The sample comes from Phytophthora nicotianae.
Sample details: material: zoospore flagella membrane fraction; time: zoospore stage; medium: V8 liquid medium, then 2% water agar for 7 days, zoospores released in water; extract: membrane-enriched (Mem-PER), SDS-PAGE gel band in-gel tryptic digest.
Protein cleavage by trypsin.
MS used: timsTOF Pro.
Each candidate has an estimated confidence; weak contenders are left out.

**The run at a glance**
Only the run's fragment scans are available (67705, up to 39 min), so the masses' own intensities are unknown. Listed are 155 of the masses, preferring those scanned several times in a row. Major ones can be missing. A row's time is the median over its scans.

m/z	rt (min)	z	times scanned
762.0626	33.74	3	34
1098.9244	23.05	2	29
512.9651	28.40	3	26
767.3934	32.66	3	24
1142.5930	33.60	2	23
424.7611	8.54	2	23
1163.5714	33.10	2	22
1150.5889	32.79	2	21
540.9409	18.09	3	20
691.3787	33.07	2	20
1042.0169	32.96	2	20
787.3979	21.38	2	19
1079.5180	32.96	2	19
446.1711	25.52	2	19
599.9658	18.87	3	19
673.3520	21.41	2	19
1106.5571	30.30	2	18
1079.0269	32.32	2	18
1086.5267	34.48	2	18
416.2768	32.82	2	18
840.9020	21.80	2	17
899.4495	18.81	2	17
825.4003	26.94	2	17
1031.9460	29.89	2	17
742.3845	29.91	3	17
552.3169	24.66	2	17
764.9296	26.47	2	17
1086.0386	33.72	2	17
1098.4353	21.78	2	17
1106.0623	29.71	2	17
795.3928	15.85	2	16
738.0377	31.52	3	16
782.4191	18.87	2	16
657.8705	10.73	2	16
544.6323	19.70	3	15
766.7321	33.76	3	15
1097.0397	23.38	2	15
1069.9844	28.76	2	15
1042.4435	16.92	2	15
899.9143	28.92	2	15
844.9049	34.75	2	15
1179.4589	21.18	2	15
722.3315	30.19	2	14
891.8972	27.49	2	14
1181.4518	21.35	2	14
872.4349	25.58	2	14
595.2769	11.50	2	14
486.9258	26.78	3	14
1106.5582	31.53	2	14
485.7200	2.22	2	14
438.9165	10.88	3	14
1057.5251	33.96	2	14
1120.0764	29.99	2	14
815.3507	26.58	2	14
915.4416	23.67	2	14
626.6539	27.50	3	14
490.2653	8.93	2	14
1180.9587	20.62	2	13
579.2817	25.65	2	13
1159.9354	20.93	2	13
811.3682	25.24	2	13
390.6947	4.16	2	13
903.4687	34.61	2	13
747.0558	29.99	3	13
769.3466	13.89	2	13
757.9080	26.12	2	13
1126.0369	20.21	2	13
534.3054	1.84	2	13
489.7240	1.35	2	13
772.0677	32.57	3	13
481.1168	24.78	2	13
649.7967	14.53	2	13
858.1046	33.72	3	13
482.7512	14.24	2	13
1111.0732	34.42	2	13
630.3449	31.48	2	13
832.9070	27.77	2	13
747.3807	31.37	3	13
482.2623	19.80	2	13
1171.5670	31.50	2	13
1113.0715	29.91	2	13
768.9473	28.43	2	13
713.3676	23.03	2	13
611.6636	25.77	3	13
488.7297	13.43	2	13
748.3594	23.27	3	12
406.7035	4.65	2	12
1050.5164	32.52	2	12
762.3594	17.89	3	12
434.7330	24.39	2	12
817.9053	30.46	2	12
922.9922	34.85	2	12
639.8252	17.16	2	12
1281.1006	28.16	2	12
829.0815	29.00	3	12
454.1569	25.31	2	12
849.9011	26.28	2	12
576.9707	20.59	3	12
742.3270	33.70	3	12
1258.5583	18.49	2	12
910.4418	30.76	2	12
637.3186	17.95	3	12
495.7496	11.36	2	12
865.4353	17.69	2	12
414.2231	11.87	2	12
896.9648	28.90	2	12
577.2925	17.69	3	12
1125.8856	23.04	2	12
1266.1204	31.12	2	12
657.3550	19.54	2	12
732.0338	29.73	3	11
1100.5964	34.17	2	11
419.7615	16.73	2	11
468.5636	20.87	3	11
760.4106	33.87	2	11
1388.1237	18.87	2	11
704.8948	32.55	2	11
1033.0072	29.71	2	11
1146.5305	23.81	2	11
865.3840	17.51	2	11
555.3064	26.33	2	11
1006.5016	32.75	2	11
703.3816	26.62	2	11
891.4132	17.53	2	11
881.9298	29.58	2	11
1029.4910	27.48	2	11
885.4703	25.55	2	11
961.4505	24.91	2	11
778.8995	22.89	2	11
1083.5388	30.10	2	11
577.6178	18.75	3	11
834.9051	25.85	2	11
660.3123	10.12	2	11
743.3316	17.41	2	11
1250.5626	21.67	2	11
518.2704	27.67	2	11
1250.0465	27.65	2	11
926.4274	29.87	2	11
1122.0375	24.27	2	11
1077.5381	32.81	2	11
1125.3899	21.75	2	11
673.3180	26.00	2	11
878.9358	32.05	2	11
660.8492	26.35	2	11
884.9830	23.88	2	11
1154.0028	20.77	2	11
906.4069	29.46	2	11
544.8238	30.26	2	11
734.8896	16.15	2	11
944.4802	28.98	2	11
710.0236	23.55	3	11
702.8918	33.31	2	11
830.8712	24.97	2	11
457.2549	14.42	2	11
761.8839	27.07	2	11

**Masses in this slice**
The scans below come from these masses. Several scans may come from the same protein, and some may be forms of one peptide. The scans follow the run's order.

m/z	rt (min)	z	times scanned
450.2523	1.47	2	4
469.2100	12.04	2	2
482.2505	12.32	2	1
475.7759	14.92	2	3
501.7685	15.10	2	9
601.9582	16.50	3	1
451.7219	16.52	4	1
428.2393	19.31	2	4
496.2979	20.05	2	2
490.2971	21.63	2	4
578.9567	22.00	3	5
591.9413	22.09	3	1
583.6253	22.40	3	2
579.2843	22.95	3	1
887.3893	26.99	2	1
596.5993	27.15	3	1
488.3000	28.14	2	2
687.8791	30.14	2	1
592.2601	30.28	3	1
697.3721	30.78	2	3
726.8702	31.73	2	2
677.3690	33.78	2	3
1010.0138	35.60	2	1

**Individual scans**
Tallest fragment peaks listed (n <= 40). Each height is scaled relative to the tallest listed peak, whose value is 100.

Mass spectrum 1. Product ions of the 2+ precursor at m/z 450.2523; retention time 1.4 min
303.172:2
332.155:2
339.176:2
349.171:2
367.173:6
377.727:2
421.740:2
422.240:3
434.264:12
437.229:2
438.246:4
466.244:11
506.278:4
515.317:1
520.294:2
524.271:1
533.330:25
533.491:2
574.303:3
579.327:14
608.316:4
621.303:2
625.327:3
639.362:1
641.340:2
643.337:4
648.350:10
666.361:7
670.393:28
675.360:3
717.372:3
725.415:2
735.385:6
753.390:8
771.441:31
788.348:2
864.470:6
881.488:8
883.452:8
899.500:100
Best hit: GATHVLSSK [99%]
What each peak is: y4+ at 434.264, y5+ at 533.330, y6+ at 670.393, y7+ at 771.441, y8++ at 421.740, b4+ at 367.173, b5+ at 466.244, b6+ at 579.327, b7+ at 666.361, b8+ at 753.390, y3-H2O+ at 303.172, y5-H2O+ at 515.317, b7-H2O+ at 648.350, b8-H2O+ at 735.385, a5+ at 438.246, precursor+ at 899.500

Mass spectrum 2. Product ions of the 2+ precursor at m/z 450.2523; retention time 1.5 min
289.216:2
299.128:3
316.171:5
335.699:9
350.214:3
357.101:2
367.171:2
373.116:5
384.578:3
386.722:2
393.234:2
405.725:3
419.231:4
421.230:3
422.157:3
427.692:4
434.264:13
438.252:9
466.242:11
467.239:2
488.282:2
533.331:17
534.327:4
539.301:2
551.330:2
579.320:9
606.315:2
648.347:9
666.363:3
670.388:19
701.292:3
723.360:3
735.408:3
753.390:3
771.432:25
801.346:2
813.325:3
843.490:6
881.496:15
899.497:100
Same precursor as scan 1 and at about the same time. Shared peaks include that scan's b5+, b6+, b7+, b8+, y4+, y5+, y6+ and y7+.
Best hit: GATHVLSSK [99%]
What each peak is: y4+ at 434.264, y5+ at 533.331, y6+ at 670.388, y6++ at 335.699, y7+ at 771.432, b4+ at 367.171, b5+ at 466.242, b6+ at 579.320, b7+ at 666.363, b8+ at 753.390, b7-H2O+ at 648.347, a6+ at 551.330, precursor+ at 899.497

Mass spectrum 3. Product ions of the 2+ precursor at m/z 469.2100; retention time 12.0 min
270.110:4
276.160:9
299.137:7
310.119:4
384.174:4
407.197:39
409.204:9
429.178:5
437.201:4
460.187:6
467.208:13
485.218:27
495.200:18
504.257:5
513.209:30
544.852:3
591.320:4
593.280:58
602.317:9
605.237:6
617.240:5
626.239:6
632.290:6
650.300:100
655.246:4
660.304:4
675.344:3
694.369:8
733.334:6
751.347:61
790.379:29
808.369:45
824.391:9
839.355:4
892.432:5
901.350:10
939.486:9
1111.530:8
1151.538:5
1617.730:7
Best hit: EGTGWMEK [99%]
What each peak is: y2+ at 276.160, y3+ at 407.197, y4+ at 593.280, y5+ at 650.300, y6+ at 751.347, y7+ at 808.369, y5-H2O+ at 632.290, y6-H2O+ at 733.334, b3-H2O+ at 270.110, b5-H2O+ at 513.209

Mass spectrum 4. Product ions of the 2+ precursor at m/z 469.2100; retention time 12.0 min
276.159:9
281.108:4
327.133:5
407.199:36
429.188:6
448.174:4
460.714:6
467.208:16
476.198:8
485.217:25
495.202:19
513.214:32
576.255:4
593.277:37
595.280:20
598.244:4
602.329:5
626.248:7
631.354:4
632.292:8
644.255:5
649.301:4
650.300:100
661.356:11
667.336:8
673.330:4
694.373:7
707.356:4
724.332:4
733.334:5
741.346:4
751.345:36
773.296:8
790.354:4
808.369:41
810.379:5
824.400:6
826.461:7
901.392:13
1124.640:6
Same precursor as scan 3 and at about the same time. The peaks in common include scan 3's y2+, y3+, y4+, y5+, y6+ and y7+.
Best hit: EGTGWMEK [99%]
What each peak is: y2+ at 276.159, y3+ at 407.199, y4+ at 593.277, y5+ at 650.300, y6+ at 751.345, y7+ at 808.369, y4-NH3+ at 576.255, y5-H2O+ at 632.292, y6-H2O+ at 733.334, y7-H2O+ at 790.354, b4-H2O+ at 327.133, b5-H2O+ at 513.214, b6-H2O+ at 644.255, b7-H2O+ at 773.296, TGWM internal at 476.198

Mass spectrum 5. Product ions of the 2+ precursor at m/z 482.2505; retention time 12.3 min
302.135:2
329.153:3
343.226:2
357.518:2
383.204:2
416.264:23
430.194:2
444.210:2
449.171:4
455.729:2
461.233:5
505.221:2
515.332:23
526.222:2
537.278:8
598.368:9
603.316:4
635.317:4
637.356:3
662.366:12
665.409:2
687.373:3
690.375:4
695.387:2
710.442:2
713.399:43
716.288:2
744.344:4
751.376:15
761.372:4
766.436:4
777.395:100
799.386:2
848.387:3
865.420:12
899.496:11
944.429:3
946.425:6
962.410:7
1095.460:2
Best hit: SVDM(ox)VGAIR [99%]
What each peak is: y4+ at 416.264, y5+ at 515.332, y6+ at 662.366, y7+ at 777.395, b3+ at 302.135, b4+ at 449.171, y6-CH4SO+ at 598.368, y7-CH4SO+ at 713.399

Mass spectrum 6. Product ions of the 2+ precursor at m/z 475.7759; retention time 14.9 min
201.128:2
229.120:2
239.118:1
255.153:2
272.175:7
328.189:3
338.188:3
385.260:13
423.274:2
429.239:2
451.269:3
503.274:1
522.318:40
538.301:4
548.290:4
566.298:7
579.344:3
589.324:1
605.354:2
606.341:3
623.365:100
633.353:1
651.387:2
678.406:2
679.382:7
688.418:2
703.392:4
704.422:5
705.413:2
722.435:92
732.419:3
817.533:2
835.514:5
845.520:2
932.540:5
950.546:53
Best hit: DIVTHIPR [99%]
What each peak is: y2+ at 272.175, y3+ at 385.260, y4+ at 522.318, y5+ at 623.365, y6+ at 722.435, y7+ at 835.514, b2+ at 229.120, b3+ at 328.189, b4+ at 429.239, b5+ at 566.298, b6+ at 679.382, y5-H2O+ at 605.354, y5-NH3+ at 606.341, y6-H2O+ at 704.422, y6-NH3+ at 705.413, b5-H2O+ at 548.290, a5+ at 538.301, a6+ at 651.387, precursor+ at 950.546, IVTH internal at 451.269

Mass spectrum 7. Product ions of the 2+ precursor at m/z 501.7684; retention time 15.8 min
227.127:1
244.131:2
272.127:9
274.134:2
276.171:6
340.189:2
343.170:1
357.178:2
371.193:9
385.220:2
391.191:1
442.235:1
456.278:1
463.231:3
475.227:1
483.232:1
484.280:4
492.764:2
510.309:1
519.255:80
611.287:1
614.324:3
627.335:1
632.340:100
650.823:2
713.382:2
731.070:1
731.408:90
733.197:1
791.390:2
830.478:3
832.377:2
Best hit: DGVVLGADTR [99%]
What each peak is: y2+ at 276.171, y5+ at 519.255, y6+ at 632.340, y7+ at 731.408, y8+ at 830.478, b3+ at 272.127, b4+ at 371.193, b5+ at 484.280, y6-H2O+ at 614.324, a3+ at 244.131, precursor-H2O++ at 492.764, LGAD internal at 357.178

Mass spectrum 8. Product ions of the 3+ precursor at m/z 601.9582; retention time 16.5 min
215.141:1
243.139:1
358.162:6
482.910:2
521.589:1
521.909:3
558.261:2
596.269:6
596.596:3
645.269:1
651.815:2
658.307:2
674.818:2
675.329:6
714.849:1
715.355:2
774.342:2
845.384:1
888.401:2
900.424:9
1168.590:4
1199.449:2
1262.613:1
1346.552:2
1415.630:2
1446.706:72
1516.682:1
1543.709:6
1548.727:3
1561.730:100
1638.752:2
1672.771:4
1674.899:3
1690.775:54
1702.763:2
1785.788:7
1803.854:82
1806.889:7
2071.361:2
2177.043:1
Best hit: IEDPSSFKPEDHFQK [90%]
What each peak is: y7+ at 900.424, y10+ at 1262.613, y11++ at 675.329, y12+ at 1446.706, y12+++ at 482.910, y13+ at 1561.730, y14+ at 1690.775, b3+ at 358.162, y12-H2O++ at 714.849, y13-H2O+ at 1543.709, y14-H2O+ at 1672.771, a2+ at 215.141, precursor+ at 1803.854

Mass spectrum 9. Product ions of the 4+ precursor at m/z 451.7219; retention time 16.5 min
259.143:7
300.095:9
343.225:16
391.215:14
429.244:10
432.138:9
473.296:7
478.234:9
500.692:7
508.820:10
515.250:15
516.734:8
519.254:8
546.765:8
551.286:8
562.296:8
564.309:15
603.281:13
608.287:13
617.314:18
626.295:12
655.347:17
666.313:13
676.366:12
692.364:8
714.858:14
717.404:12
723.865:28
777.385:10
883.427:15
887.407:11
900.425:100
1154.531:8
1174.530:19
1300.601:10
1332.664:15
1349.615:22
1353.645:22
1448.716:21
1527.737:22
Best hit: IEDPSSFKPEDHFQK [60%]
What each peak is: y7+ at 900.425, y12++ at 723.865, y11-H2O++ at 666.313, y12-H2O++ at 714.858, b8-NH3+ at 887.407

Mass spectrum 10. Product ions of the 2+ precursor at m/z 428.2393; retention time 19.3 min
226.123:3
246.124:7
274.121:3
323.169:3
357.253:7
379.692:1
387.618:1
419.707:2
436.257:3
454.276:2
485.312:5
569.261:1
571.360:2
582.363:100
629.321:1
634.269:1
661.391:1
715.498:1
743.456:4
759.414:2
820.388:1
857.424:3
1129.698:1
Best hit: SWPGAPLK [85%]
What each peak is: y3+ at 357.253, y5+ at 485.312, y6+ at 582.363, b2+ at 274.121, a2+ at 246.124, PGAP internal at 323.169, PGAPL internal at 436.257

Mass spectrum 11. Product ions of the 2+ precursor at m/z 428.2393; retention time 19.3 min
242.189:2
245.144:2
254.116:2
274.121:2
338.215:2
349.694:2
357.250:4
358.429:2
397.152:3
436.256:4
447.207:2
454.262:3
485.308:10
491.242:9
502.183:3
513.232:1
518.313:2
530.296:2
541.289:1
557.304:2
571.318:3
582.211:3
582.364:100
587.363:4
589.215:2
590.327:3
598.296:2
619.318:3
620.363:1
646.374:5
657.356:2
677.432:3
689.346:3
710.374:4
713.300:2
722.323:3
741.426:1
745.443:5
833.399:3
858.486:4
Same precursor as scan 10 and at about the same time. The peaks in common include scan 10's b2+, y3+, y5+ and y6+.
Best hit: SWPGAPLK [75%]
What each peak is: y3+ at 357.250, y5+ at 485.308, y6+ at 582.364, b2+ at 274.121, PGAPL internal at 436.256

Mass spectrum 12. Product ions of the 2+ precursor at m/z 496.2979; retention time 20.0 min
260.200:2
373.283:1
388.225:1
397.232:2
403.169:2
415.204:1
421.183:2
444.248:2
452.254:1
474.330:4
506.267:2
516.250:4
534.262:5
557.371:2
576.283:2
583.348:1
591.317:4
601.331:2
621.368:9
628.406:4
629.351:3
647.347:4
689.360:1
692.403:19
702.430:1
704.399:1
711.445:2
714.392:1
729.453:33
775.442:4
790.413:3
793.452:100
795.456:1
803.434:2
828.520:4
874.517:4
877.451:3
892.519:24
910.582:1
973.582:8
Best hit: VVTAM(ox)TLLK [99%]
What each peak is: y2+ at 260.200, y3+ at 373.283, y4+ at 474.330, y5+ at 621.368, y6+ at 692.403, y7+ at 793.452, y7++ at 397.232, y8+ at 892.519, y5-CH4SO+ at 557.371, y6-CH4SO+ at 628.406, y7-CH4SO+ at 729.453, y7-H2O+ at 775.442, y7-H2O++ at 388.225, y8-CH4SO+ at 828.520, y8-H2O+ at 874.517, b7-H2O+ at 714.392

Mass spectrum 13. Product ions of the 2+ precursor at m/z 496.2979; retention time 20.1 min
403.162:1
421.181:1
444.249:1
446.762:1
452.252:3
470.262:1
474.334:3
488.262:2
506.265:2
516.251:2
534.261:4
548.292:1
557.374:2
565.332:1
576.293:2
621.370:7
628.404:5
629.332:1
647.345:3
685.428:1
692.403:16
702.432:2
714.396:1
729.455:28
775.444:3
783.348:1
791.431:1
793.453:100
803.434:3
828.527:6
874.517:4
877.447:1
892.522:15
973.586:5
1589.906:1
The same precursor as scan 12 and at about the same time. The peaks in common include scan 12's y4+, y5+, y6+, y7+ and y8+.
Best hit: VVTAM(ox)TLLK [99%]
What each peak is: y4+ at 474.334, y5+ at 621.370, y6+ at 692.403, y7+ at 793.453, y8+ at 892.522, y8++ at 446.762, y6-CH4SO+ at 628.404, y7-CH4SO+ at 729.455, y7-H2O+ at 775.444, y8-CH4SO+ at 828.527, y8-H2O+ at 874.517, b7-H2O+ at 714.396

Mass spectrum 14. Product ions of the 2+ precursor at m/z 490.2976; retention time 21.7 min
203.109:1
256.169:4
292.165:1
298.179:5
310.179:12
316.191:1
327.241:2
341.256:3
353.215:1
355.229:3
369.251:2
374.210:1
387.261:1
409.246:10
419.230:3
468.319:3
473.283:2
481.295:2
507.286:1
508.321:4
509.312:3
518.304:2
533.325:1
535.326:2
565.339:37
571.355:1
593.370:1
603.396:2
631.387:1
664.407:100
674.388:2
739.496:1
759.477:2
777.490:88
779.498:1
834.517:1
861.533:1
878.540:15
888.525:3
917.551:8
Best hit: TTIVGVVYK [99%]
What each peak is: y2+ at 310.179, y3+ at 409.246, y4+ at 508.321, y5+ at 565.339, y6+ at 664.407, y7+ at 777.490, y8+ at 878.540, b3+ at 316.191, b6+ at 571.355, b3-H2O+ at 298.179, precursor-H2O++ at 481.295, VGV internal at 256.169, IVGV internal at 369.251, GVVY internal at 419.230

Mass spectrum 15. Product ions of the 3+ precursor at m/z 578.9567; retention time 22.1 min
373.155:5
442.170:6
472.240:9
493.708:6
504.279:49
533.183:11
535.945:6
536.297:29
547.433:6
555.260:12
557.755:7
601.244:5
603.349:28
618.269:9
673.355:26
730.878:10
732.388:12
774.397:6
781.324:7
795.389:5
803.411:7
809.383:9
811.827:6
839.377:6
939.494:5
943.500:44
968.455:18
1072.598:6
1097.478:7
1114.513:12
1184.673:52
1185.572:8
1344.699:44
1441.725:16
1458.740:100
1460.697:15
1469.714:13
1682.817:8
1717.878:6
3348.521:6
Best hit: EFNC(cam)IKPNEVSELR [99%]
What each peak is: y4+ at 504.279, y5+ at 603.349, y6+ at 732.388, y8+ at 943.500, y8++ at 472.240, y9++ at 536.297, y10+ at 1184.673, y11+ at 1344.699, y12+ at 1458.740, y13++ at 803.411, y13+++ at 535.945, y12-NH3+ at 1441.725, b3-H2O+ at 373.155, b4-H2O+ at 533.183, b9-H2O+ at 1114.513, b9-H2O++ at 557.755

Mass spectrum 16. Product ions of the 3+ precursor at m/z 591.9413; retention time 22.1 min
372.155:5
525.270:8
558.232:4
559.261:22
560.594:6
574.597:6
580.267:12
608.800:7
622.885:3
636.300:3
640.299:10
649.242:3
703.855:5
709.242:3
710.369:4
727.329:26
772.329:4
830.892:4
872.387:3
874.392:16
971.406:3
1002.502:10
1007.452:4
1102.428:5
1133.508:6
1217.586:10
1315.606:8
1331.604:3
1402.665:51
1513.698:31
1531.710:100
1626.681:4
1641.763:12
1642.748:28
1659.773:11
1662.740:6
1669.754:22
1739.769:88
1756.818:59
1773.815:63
Best hit: NQEWVDKFSDGSAYK [99%]
What each peak is: y5+ at 525.270, y6+ at 640.299, y7+ at 727.329, y8+ at 874.392, y9+ at 1002.502, y10++ at 559.261, y11++ at 608.800, y12+ at 1402.665, y13+ at 1531.710, y14+ at 1659.773, b3+ at 372.155, b4+ at 558.232, b6+ at 772.329, y13-H2O+ at 1513.698, y14-H2O+ at 1641.763, y14-NH3+ at 1642.748, precursor+ at 1773.815

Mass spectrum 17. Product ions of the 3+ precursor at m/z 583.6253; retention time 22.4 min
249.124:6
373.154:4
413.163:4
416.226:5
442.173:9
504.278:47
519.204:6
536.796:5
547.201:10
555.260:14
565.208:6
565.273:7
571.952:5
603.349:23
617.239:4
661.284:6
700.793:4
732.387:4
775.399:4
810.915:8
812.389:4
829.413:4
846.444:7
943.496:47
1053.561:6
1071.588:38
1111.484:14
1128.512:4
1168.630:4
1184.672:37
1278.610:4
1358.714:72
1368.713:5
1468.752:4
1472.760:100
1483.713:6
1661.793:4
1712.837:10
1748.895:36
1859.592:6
Against scan 15, the neutral mass is about 14.01 Da heavier. The peaks in common include scan 15's y4+, y5+, y6+, y8+ and y10+. Shifted by that mass: scan 15's y11+ to 1358.714, y12+ to 1472.760.
Best hit: EFNC(pam)IKPNEVSELR [90%]
What each peak is: y4+ at 504.278, y5+ at 603.349, y6+ at 732.387, y7+ at 846.444, y8+ at 943.496, y9+ at 1071.588, y10+ at 1184.672, y11+ at 1358.714, y12+ at 1472.760, b4+ at 565.208, y7-NH3+ at 829.413, y9-H2O+ at 1053.561, b3-H2O+ at 373.154, b4-H2O+ at 547.201, b9-H2O+ at 1128.512, a2+ at 249.124

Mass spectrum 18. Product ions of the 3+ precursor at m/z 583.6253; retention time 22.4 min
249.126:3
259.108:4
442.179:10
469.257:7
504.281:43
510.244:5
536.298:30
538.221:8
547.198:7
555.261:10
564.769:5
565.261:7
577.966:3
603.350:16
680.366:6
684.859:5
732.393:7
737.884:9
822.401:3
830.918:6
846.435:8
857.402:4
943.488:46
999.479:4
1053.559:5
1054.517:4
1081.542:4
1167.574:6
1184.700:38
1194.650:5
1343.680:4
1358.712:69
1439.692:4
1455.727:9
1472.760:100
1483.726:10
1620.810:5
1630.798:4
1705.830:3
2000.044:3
Same precursor as scan 17 and at about the same time. Shared peaks include scan 17's y4+, y5+, y6+, y7+, y8+, y11+ and y12+.
Best hit: EFNC(pam)IKPNEVSELR [75%]
What each peak is: y4+ at 504.281, y5+ at 603.350, y6+ at 732.393, y7+ at 846.435, y8+ at 943.488, y9++ at 536.298, y11+ at 1358.712, y12+ at 1472.760, y12-NH3+ at 1455.727, b2-H2O+ at 259.108, b4-H2O+ at 547.198, b8-H2O+ at 999.479, b9-H2O++ at 564.769, b9-NH3++ at 565.261, a2+ at 249.126

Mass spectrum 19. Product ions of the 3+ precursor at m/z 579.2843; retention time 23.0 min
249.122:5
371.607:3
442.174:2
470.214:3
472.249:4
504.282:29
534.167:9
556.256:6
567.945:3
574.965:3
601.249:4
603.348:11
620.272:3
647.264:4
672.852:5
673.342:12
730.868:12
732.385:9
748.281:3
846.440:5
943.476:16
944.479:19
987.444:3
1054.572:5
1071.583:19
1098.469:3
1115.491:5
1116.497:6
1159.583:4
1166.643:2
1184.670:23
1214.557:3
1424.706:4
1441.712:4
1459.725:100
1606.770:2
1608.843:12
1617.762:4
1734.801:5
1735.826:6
Compared with scan 15, this peptide measures about 0.98 Da heavier. Shared peaks include scan 15's y4+, y5+, y6+, y8++ and y10+. Moved by the same mass: scan 15's y12+ to 1459.725.
Best hit: EFN(deam)C(cam)IKPNEVSELR [90%]
What each peak is: y4+ at 504.282, y5+ at 603.348, y6+ at 732.385, y7+ at 846.440, y8+ at 943.476, y8++ at 472.249, y9+ at 1071.583, y10+ at 1184.670, y11++ at 672.852, y12+ at 1459.725, y13+ at 1606.770, y9-NH3+ at 1054.572, y10-H2O+ at 1166.643, y12-H2O+ at 1441.712, b4-H2O+ at 534.167, b9-H2O+ at 1115.491, b10-H2O+ at 1214.557, a2+ at 249.122, b9-H2O+ M+1 at 1116.497

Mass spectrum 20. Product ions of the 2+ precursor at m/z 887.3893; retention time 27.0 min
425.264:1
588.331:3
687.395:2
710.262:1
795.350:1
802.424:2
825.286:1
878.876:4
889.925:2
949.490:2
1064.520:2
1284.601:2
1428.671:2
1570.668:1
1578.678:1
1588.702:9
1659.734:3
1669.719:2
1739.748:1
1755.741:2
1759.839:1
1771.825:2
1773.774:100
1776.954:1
Best hit: NAC(cam)GSGYDFDVYLHR [99%]
What each peak is: y3+ at 425.264, y4+ at 588.331, y5+ at 687.395, y6+ at 802.424, y7+ at 949.490, y8+ at 1064.520, y10+ at 1284.601, y12+ at 1428.671, y13+ at 1588.702, y14+ at 1659.734, b7+ at 710.262, b8+ at 825.286, y13-H2O+ at 1570.668, precursor-NH3++ at 878.876, precursor+ at 1773.774

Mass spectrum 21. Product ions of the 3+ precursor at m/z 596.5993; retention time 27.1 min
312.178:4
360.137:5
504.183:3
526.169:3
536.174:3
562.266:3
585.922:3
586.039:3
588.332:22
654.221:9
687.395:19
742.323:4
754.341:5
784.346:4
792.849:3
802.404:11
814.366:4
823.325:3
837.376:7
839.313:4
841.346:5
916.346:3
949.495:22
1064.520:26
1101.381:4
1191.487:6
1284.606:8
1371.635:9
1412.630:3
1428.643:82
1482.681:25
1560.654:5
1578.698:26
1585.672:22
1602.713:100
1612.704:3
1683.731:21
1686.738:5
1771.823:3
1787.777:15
Relative to scan 20, this peptide measures about 14.01 Da heavier. The peaks in common include that scan's y4+, y5+, y7+, y8+, y10+ and y12+. Shifted by that mass: scan 20's b8+ to 839.313, y13+ to 1602.713.
Best hit: NAC(pam)GSGYDFDVYLHR [90%]
What each peak is: y2+ at 312.178, y4+ at 588.332, y5+ at 687.395, y7+ at 949.495, y8+ at 1064.520, y10+ at 1284.606, y11+ at 1371.635, y12+ at 1428.643, y13+ at 1602.713, y14++ at 837.376, b3+ at 360.137, b5+ at 504.183, b8+ at 839.313, b10+ at 1101.381, y13-NH3+ at 1585.672, y13-H2O++ at 792.849, precursor+ at 1787.777

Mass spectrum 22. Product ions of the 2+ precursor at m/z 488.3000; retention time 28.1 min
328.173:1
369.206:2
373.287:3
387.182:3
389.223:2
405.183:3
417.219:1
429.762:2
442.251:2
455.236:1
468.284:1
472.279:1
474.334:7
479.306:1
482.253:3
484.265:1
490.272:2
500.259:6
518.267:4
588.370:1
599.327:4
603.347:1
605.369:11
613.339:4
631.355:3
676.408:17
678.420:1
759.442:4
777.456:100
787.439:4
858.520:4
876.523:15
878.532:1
Relative to scan 12, the neutral mass is about 16.00 Da lighter. Recurring here: scan 12's y3+ and y4+. Moved by the same mass: scan 12's y5+ to 605.369, y6+ to 676.408, y7+ to 777.456, y8+ to 876.523.
Best hit: VVTAMTLLK [99%]
What each peak is: y3+ at 373.287, y4+ at 474.334, y5+ at 605.369, y6+ at 676.408, y7+ at 777.456, y8+ at 876.523, y7-H2O+ at 759.442, y8-H2O+ at 858.520, y8-H2O++ at 429.762, b5-H2O+ at 484.265, TAMT internal at 405.183, AMTL internal at 417.219

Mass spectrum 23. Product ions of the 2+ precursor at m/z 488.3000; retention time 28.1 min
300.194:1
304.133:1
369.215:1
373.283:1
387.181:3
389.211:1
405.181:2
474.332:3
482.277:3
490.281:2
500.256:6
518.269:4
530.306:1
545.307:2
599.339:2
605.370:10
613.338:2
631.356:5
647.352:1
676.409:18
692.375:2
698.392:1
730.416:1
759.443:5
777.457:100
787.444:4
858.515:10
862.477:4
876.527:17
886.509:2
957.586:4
Same precursor as scan 22 and at about the same time. The peaks in common include that scan's y3+, y4+, y5+, y6+, y7+ and y8+.
Best hit: VVTAMTLLK [99%]
What each peak is: y3+ at 373.283, y4+ at 474.332, y5+ at 605.370, y6+ at 676.409, y7+ at 777.457, y8+ at 876.527, b3+ at 300.194, y7-H2O+ at 759.443, y8-H2O+ at 858.515, b7-H2O+ at 698.392, TAM internal at 304.133, TAMT internal at 405.181

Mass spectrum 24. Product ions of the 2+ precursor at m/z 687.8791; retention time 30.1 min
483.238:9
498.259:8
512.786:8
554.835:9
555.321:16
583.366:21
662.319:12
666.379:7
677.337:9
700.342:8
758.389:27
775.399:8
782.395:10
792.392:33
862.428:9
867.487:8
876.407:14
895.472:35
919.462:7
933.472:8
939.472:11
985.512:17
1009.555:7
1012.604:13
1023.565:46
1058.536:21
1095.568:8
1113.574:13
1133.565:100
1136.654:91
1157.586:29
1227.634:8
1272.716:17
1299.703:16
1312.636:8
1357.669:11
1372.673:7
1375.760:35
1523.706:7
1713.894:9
Best hit: LKPPFPANTGLYG [99%]
What each peak is: y8+ at 792.392, y9+ at 939.472, y11+ at 1133.565, b5+ at 583.366, b10+ at 1023.565, b11+ at 1136.654, b12+ at 1299.703, y7-H2O+ at 677.337

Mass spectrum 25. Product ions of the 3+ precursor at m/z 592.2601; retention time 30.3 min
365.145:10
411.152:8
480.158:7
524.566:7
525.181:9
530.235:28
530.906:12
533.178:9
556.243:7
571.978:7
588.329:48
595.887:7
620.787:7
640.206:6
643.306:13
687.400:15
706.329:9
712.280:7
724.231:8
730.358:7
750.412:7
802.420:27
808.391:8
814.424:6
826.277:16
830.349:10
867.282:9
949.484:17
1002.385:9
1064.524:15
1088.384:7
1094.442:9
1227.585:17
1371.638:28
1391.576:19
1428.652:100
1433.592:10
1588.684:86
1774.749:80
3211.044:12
Best hit: NAC(cam)GSGYDFDVYLHR as its M+1 isotope [60%] or N(deam)AC(cam)GSGYDFDVYLHR [30%]
The 1 Da shift has two readings: isotope or deamidation.
What each peak is (best match): y4+ at 588.329, y5+ at 687.400, y6+ at 802.420, y7+ at 949.484, y8+ at 1064.524, y9+ at 1227.585, y11+ at 1371.638, y12+ at 1428.652, y13+ at 1588.684, y13+++ at 530.235, y14++ at 830.349, y12-NH3++ at 706.329, GSGY internal at 365.145

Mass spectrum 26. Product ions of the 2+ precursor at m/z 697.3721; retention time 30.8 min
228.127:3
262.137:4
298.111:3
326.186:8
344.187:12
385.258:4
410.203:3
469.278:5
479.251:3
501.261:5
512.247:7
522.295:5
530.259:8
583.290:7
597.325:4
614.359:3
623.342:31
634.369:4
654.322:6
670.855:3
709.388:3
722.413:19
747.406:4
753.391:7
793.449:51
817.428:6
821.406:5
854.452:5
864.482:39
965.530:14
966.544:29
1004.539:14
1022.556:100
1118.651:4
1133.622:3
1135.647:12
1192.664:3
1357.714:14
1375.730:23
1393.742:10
Best hit: GGSGLGTAAVTIFDK [99%]
What each peak is: y4+ at 522.295, y5+ at 623.342, y6+ at 722.413, y7+ at 793.449, y8+ at 864.482, y9+ at 965.530, y10+ at 1022.556, y11+ at 1135.647, y12+ at 1192.664, b7+ at 530.259, y10-H2O+ at 1004.539, b7-H2O+ at 512.247, b8-H2O+ at 583.290, b9-H2O+ at 654.322, b10-H2O+ at 753.391, precursor+ at 1393.742

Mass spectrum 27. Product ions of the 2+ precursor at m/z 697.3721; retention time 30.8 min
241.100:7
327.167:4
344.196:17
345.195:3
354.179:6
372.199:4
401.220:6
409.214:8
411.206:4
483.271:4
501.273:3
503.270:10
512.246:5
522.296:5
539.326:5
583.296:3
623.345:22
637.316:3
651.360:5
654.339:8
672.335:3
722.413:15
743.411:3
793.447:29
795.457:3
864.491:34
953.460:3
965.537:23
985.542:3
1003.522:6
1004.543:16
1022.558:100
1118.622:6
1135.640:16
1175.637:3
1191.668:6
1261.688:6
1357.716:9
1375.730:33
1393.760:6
Same precursor as scan 26 and at about the same time. Recurring here: scan 26's y4+, y5+, y6+, y7+, y8+, y9+, y10+ and y11+.
Best hit: GGSGLGTAAVTIFDK [99%]
What each peak is: y3+ at 409.214, y4+ at 522.296, y5+ at 623.345, y6+ at 722.413, y7+ at 793.447, y8+ at 864.491, y9+ at 965.537, y9++ at 483.271, y10+ at 1022.558, y11+ at 1135.640, b9+ at 672.335, b12+ at 985.542, y10-H2O+ at 1004.543, y10-NH3++ at 503.270, y11-NH3+ at 1118.622, y12-NH3+ at 1175.637, y13-H2O+ at 1261.688, b5-H2O+ at 354.179, b6-H2O+ at 411.206, b7-H2O+ at 512.246

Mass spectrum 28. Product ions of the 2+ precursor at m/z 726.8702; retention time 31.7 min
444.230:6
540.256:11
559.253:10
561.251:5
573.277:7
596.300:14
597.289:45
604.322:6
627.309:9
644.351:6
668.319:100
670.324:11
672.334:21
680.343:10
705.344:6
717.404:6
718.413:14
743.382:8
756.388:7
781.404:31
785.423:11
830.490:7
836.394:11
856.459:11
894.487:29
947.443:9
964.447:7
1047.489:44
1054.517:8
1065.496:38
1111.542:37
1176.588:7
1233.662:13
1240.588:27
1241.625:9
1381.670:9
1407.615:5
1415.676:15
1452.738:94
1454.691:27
Best hit: LVEGC(cam)LIAGFAM(ox)R [99%]
What each peak is: y4+ at 540.256, y5+ at 597.289, y6+ at 668.319, y7+ at 781.404, y8+ at 894.487, y9+ at 1054.517, y10+ at 1111.542, y11+ at 1240.588, y12++ at 670.324, b5+ at 559.253, b6+ at 672.334, b7+ at 785.423, b8+ at 856.459, y6-CH4SO+ at 604.322, y7-CH4SO+ at 717.404, y8-CH4SO+ at 830.490, y11-CH4SO+ at 1176.588, precursor+ at 1452.738, GC(cam)LI internal at 444.230

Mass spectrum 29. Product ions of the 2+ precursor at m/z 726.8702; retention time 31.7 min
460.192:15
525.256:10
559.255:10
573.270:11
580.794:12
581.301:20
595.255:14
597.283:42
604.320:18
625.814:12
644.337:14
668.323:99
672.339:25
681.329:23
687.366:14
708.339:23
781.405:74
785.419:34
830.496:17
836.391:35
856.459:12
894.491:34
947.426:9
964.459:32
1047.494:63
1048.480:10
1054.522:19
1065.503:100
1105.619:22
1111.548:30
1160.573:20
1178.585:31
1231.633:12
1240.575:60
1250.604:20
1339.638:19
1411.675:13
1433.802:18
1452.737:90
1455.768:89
The same precursor as scan 28 and at about the same time. Shared peaks include that scan's b8+, y5+, y6+, y7+, y8+, y9+, y10+ and y11+.
Best hit: LVEGC(cam)LIAGFAM(ox)R [99%]
What each peak is: y5+ at 597.283, y6+ at 668.323, y7+ at 781.405, y8+ at 894.491, y9+ at 1054.522, y10+ at 1111.548, y11+ at 1240.575, y12+ at 1339.638, b5+ at 559.255, b6+ at 672.339, b7+ at 785.419, b8+ at 856.459, y6-CH4SO+ at 604.320, precursor+ at 1452.737

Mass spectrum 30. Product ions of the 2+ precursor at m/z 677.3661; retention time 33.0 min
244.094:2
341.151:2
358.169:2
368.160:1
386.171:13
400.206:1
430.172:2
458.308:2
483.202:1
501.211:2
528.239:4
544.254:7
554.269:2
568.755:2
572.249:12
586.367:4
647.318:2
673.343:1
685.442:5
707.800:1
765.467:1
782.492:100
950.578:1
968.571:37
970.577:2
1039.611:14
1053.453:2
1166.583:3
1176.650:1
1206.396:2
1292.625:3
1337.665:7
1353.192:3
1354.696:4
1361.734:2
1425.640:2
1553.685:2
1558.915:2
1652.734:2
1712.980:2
Best hit: GDAAAWPVQGLIR [99%]
What each peak is: y4+ at 458.308, y5+ at 586.367, y6+ at 685.442, y7+ at 782.492, y8+ at 968.571, y9+ at 1039.611, b3+ at 244.094, b5+ at 386.171, b6+ at 572.249, y7-NH3+ at 765.467, b5-H2O+ at 368.160, a6+ at 544.254

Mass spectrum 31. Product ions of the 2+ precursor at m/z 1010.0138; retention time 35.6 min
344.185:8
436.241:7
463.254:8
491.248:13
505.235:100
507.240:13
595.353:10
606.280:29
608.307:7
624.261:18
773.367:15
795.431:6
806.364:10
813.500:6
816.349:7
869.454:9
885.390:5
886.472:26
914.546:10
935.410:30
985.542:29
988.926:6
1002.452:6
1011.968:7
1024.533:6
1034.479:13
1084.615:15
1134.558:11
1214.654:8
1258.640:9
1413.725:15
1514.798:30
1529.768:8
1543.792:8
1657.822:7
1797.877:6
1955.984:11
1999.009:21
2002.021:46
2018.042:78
Best hit: TELFPANIVVEEATPM(ox)EL [90%]
What each peak is: y4+ at 505.235, y5+ at 606.280, y7+ at 806.364, y8+ at 935.410, y9+ at 1034.479, b3+ at 344.185, b4+ at 491.248, b8+ at 886.472, b9+ at 985.542, b10+ at 1084.615, b13+ at 1413.725, b14+ at 1514.798, y15-H2O+ at 1657.822, b8-NH3+ at 869.454

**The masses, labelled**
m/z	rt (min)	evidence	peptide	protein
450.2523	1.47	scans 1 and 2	GATHVLSSK	proteasome endopeptidase complex (A0A0W8DC75)
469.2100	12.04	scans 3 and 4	EGTGWMEK	NADH dehydrogenase [ubiquinone] flavoprotein 1, mitochondrial (W2K122)
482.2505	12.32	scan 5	SVDM(ox)VGAIR	NADH dehydrogenase [ubiquinone] flavoprotein 1, mitochondrial (W2K122)
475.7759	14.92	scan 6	DIVTHIPR	proteasome endopeptidase complex (A0A0W8DC75)
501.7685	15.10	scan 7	DGVVLGADTR	proteasome endopeptidase complex (A0A0W8DC75)
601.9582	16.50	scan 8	IEDPSSFKPEDHFQK	NADH dehydrogenase [ubiquinone] flavoprotein 1, mitochondrial (W2K122)
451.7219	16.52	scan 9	IEDPSSFKPEDHFQK (uncertain)	NADH dehydrogenase [ubiquinone] flavoprotein 1, mitochondrial (W2K122), if the peptide is right
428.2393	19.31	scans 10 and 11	SWPGAPLK	NADH dehydrogenase [ubiquinone] flavoprotein 1, mitochondrial (W2K122)
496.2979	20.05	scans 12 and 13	VVTAM(ox)TLLK	proteasome endopeptidase complex (A0A0W8DC75)
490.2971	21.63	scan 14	TTIVGVVYK	proteasome endopeptidase complex (A0A0W8DC75)
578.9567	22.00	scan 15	EFNC(cam)IKPNEVSELR	proteasome endopeptidase complex (A0A0W8DC75)
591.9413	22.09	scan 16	NQEWVDKFSDGSAYK	NADH dehydrogenase [ubiquinone] flavoprotein 1, mitochondrial (W2K122)
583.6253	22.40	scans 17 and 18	EFNC(pam)IKPNEVSELR	proteasome endopeptidase complex (A0A0W8DC75)
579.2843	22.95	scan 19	EFN(deam)C(cam)IKPNEVSELR	proteasome endopeptidase complex (A0A0W8DC75)
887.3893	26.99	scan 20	NAC(cam)GSGYDFDVYLHR	NADH dehydrogenase [ubiquinone] flavoprotein 1, mitochondrial (W2K122)
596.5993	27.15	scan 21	NAC(pam)GSGYDFDVYLHR	NADH dehydrogenase [ubiquinone] flavoprotein 1, mitochondrial (W2K122)
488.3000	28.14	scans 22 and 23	VVTAMTLLK	proteasome endopeptidase complex (A0A0W8DC75)
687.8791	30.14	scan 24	LKPPFPANTGLYG	NADH dehydrogenase [ubiquinone] flavoprotein 1, mitochondrial (W2K122)
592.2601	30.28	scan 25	NAC(cam)GSGYDFDVYLHR as its M+1 isotope (uncertain)	NADH dehydrogenase [ubiquinone] flavoprotein 1, mitochondrial (W2K122)
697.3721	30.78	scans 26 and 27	GGSGLGTAAVTIFDK	NADH dehydrogenase [ubiquinone] flavoprotein 1, mitochondrial (W2K122)
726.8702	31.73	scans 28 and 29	LVEGC(cam)LIAGFAM(ox)R	NADH dehydrogenase [ubiquinone] flavoprotein 1, mitochondrial (W2K122)
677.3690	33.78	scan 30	GDAAAWPVQGLIR	NADH dehydrogenase [ubiquinone] flavoprotein 1, mitochondrial (W2K122)
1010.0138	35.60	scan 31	TELFPANIVVEEATPM(ox)EL	proteasome endopeptidase complex (A0A0W8DC75)

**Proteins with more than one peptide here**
- Scans 1, 2, 6, 7, 12, 13, 14, 15, 17, 19, 22, 23 and 31: 7 peptides of proteasome endopeptidase complex (AM588_10006455, A0A0W8DC75). These scans cover residues 53-61, 84-93, 145-153, 259-272 and 278-312 of its 312 residues. Scan 18 may belong here too.
- Scans 3, 4, 5, 8, 10, 16, 20, 21, 24, 25, 26, 27, 28, 29 and 30: 10 peptides of NADH dehydrogenase [ubiquinone] flavoprotein 1, mitochondrial (AM588_10009165, W2K122). These scans cover residues 144-156, 191-205, 231-243, 352-375, 394-401, 435-447 and 457-494 of its 499 residues. Scans 9 and 11 may belong here too.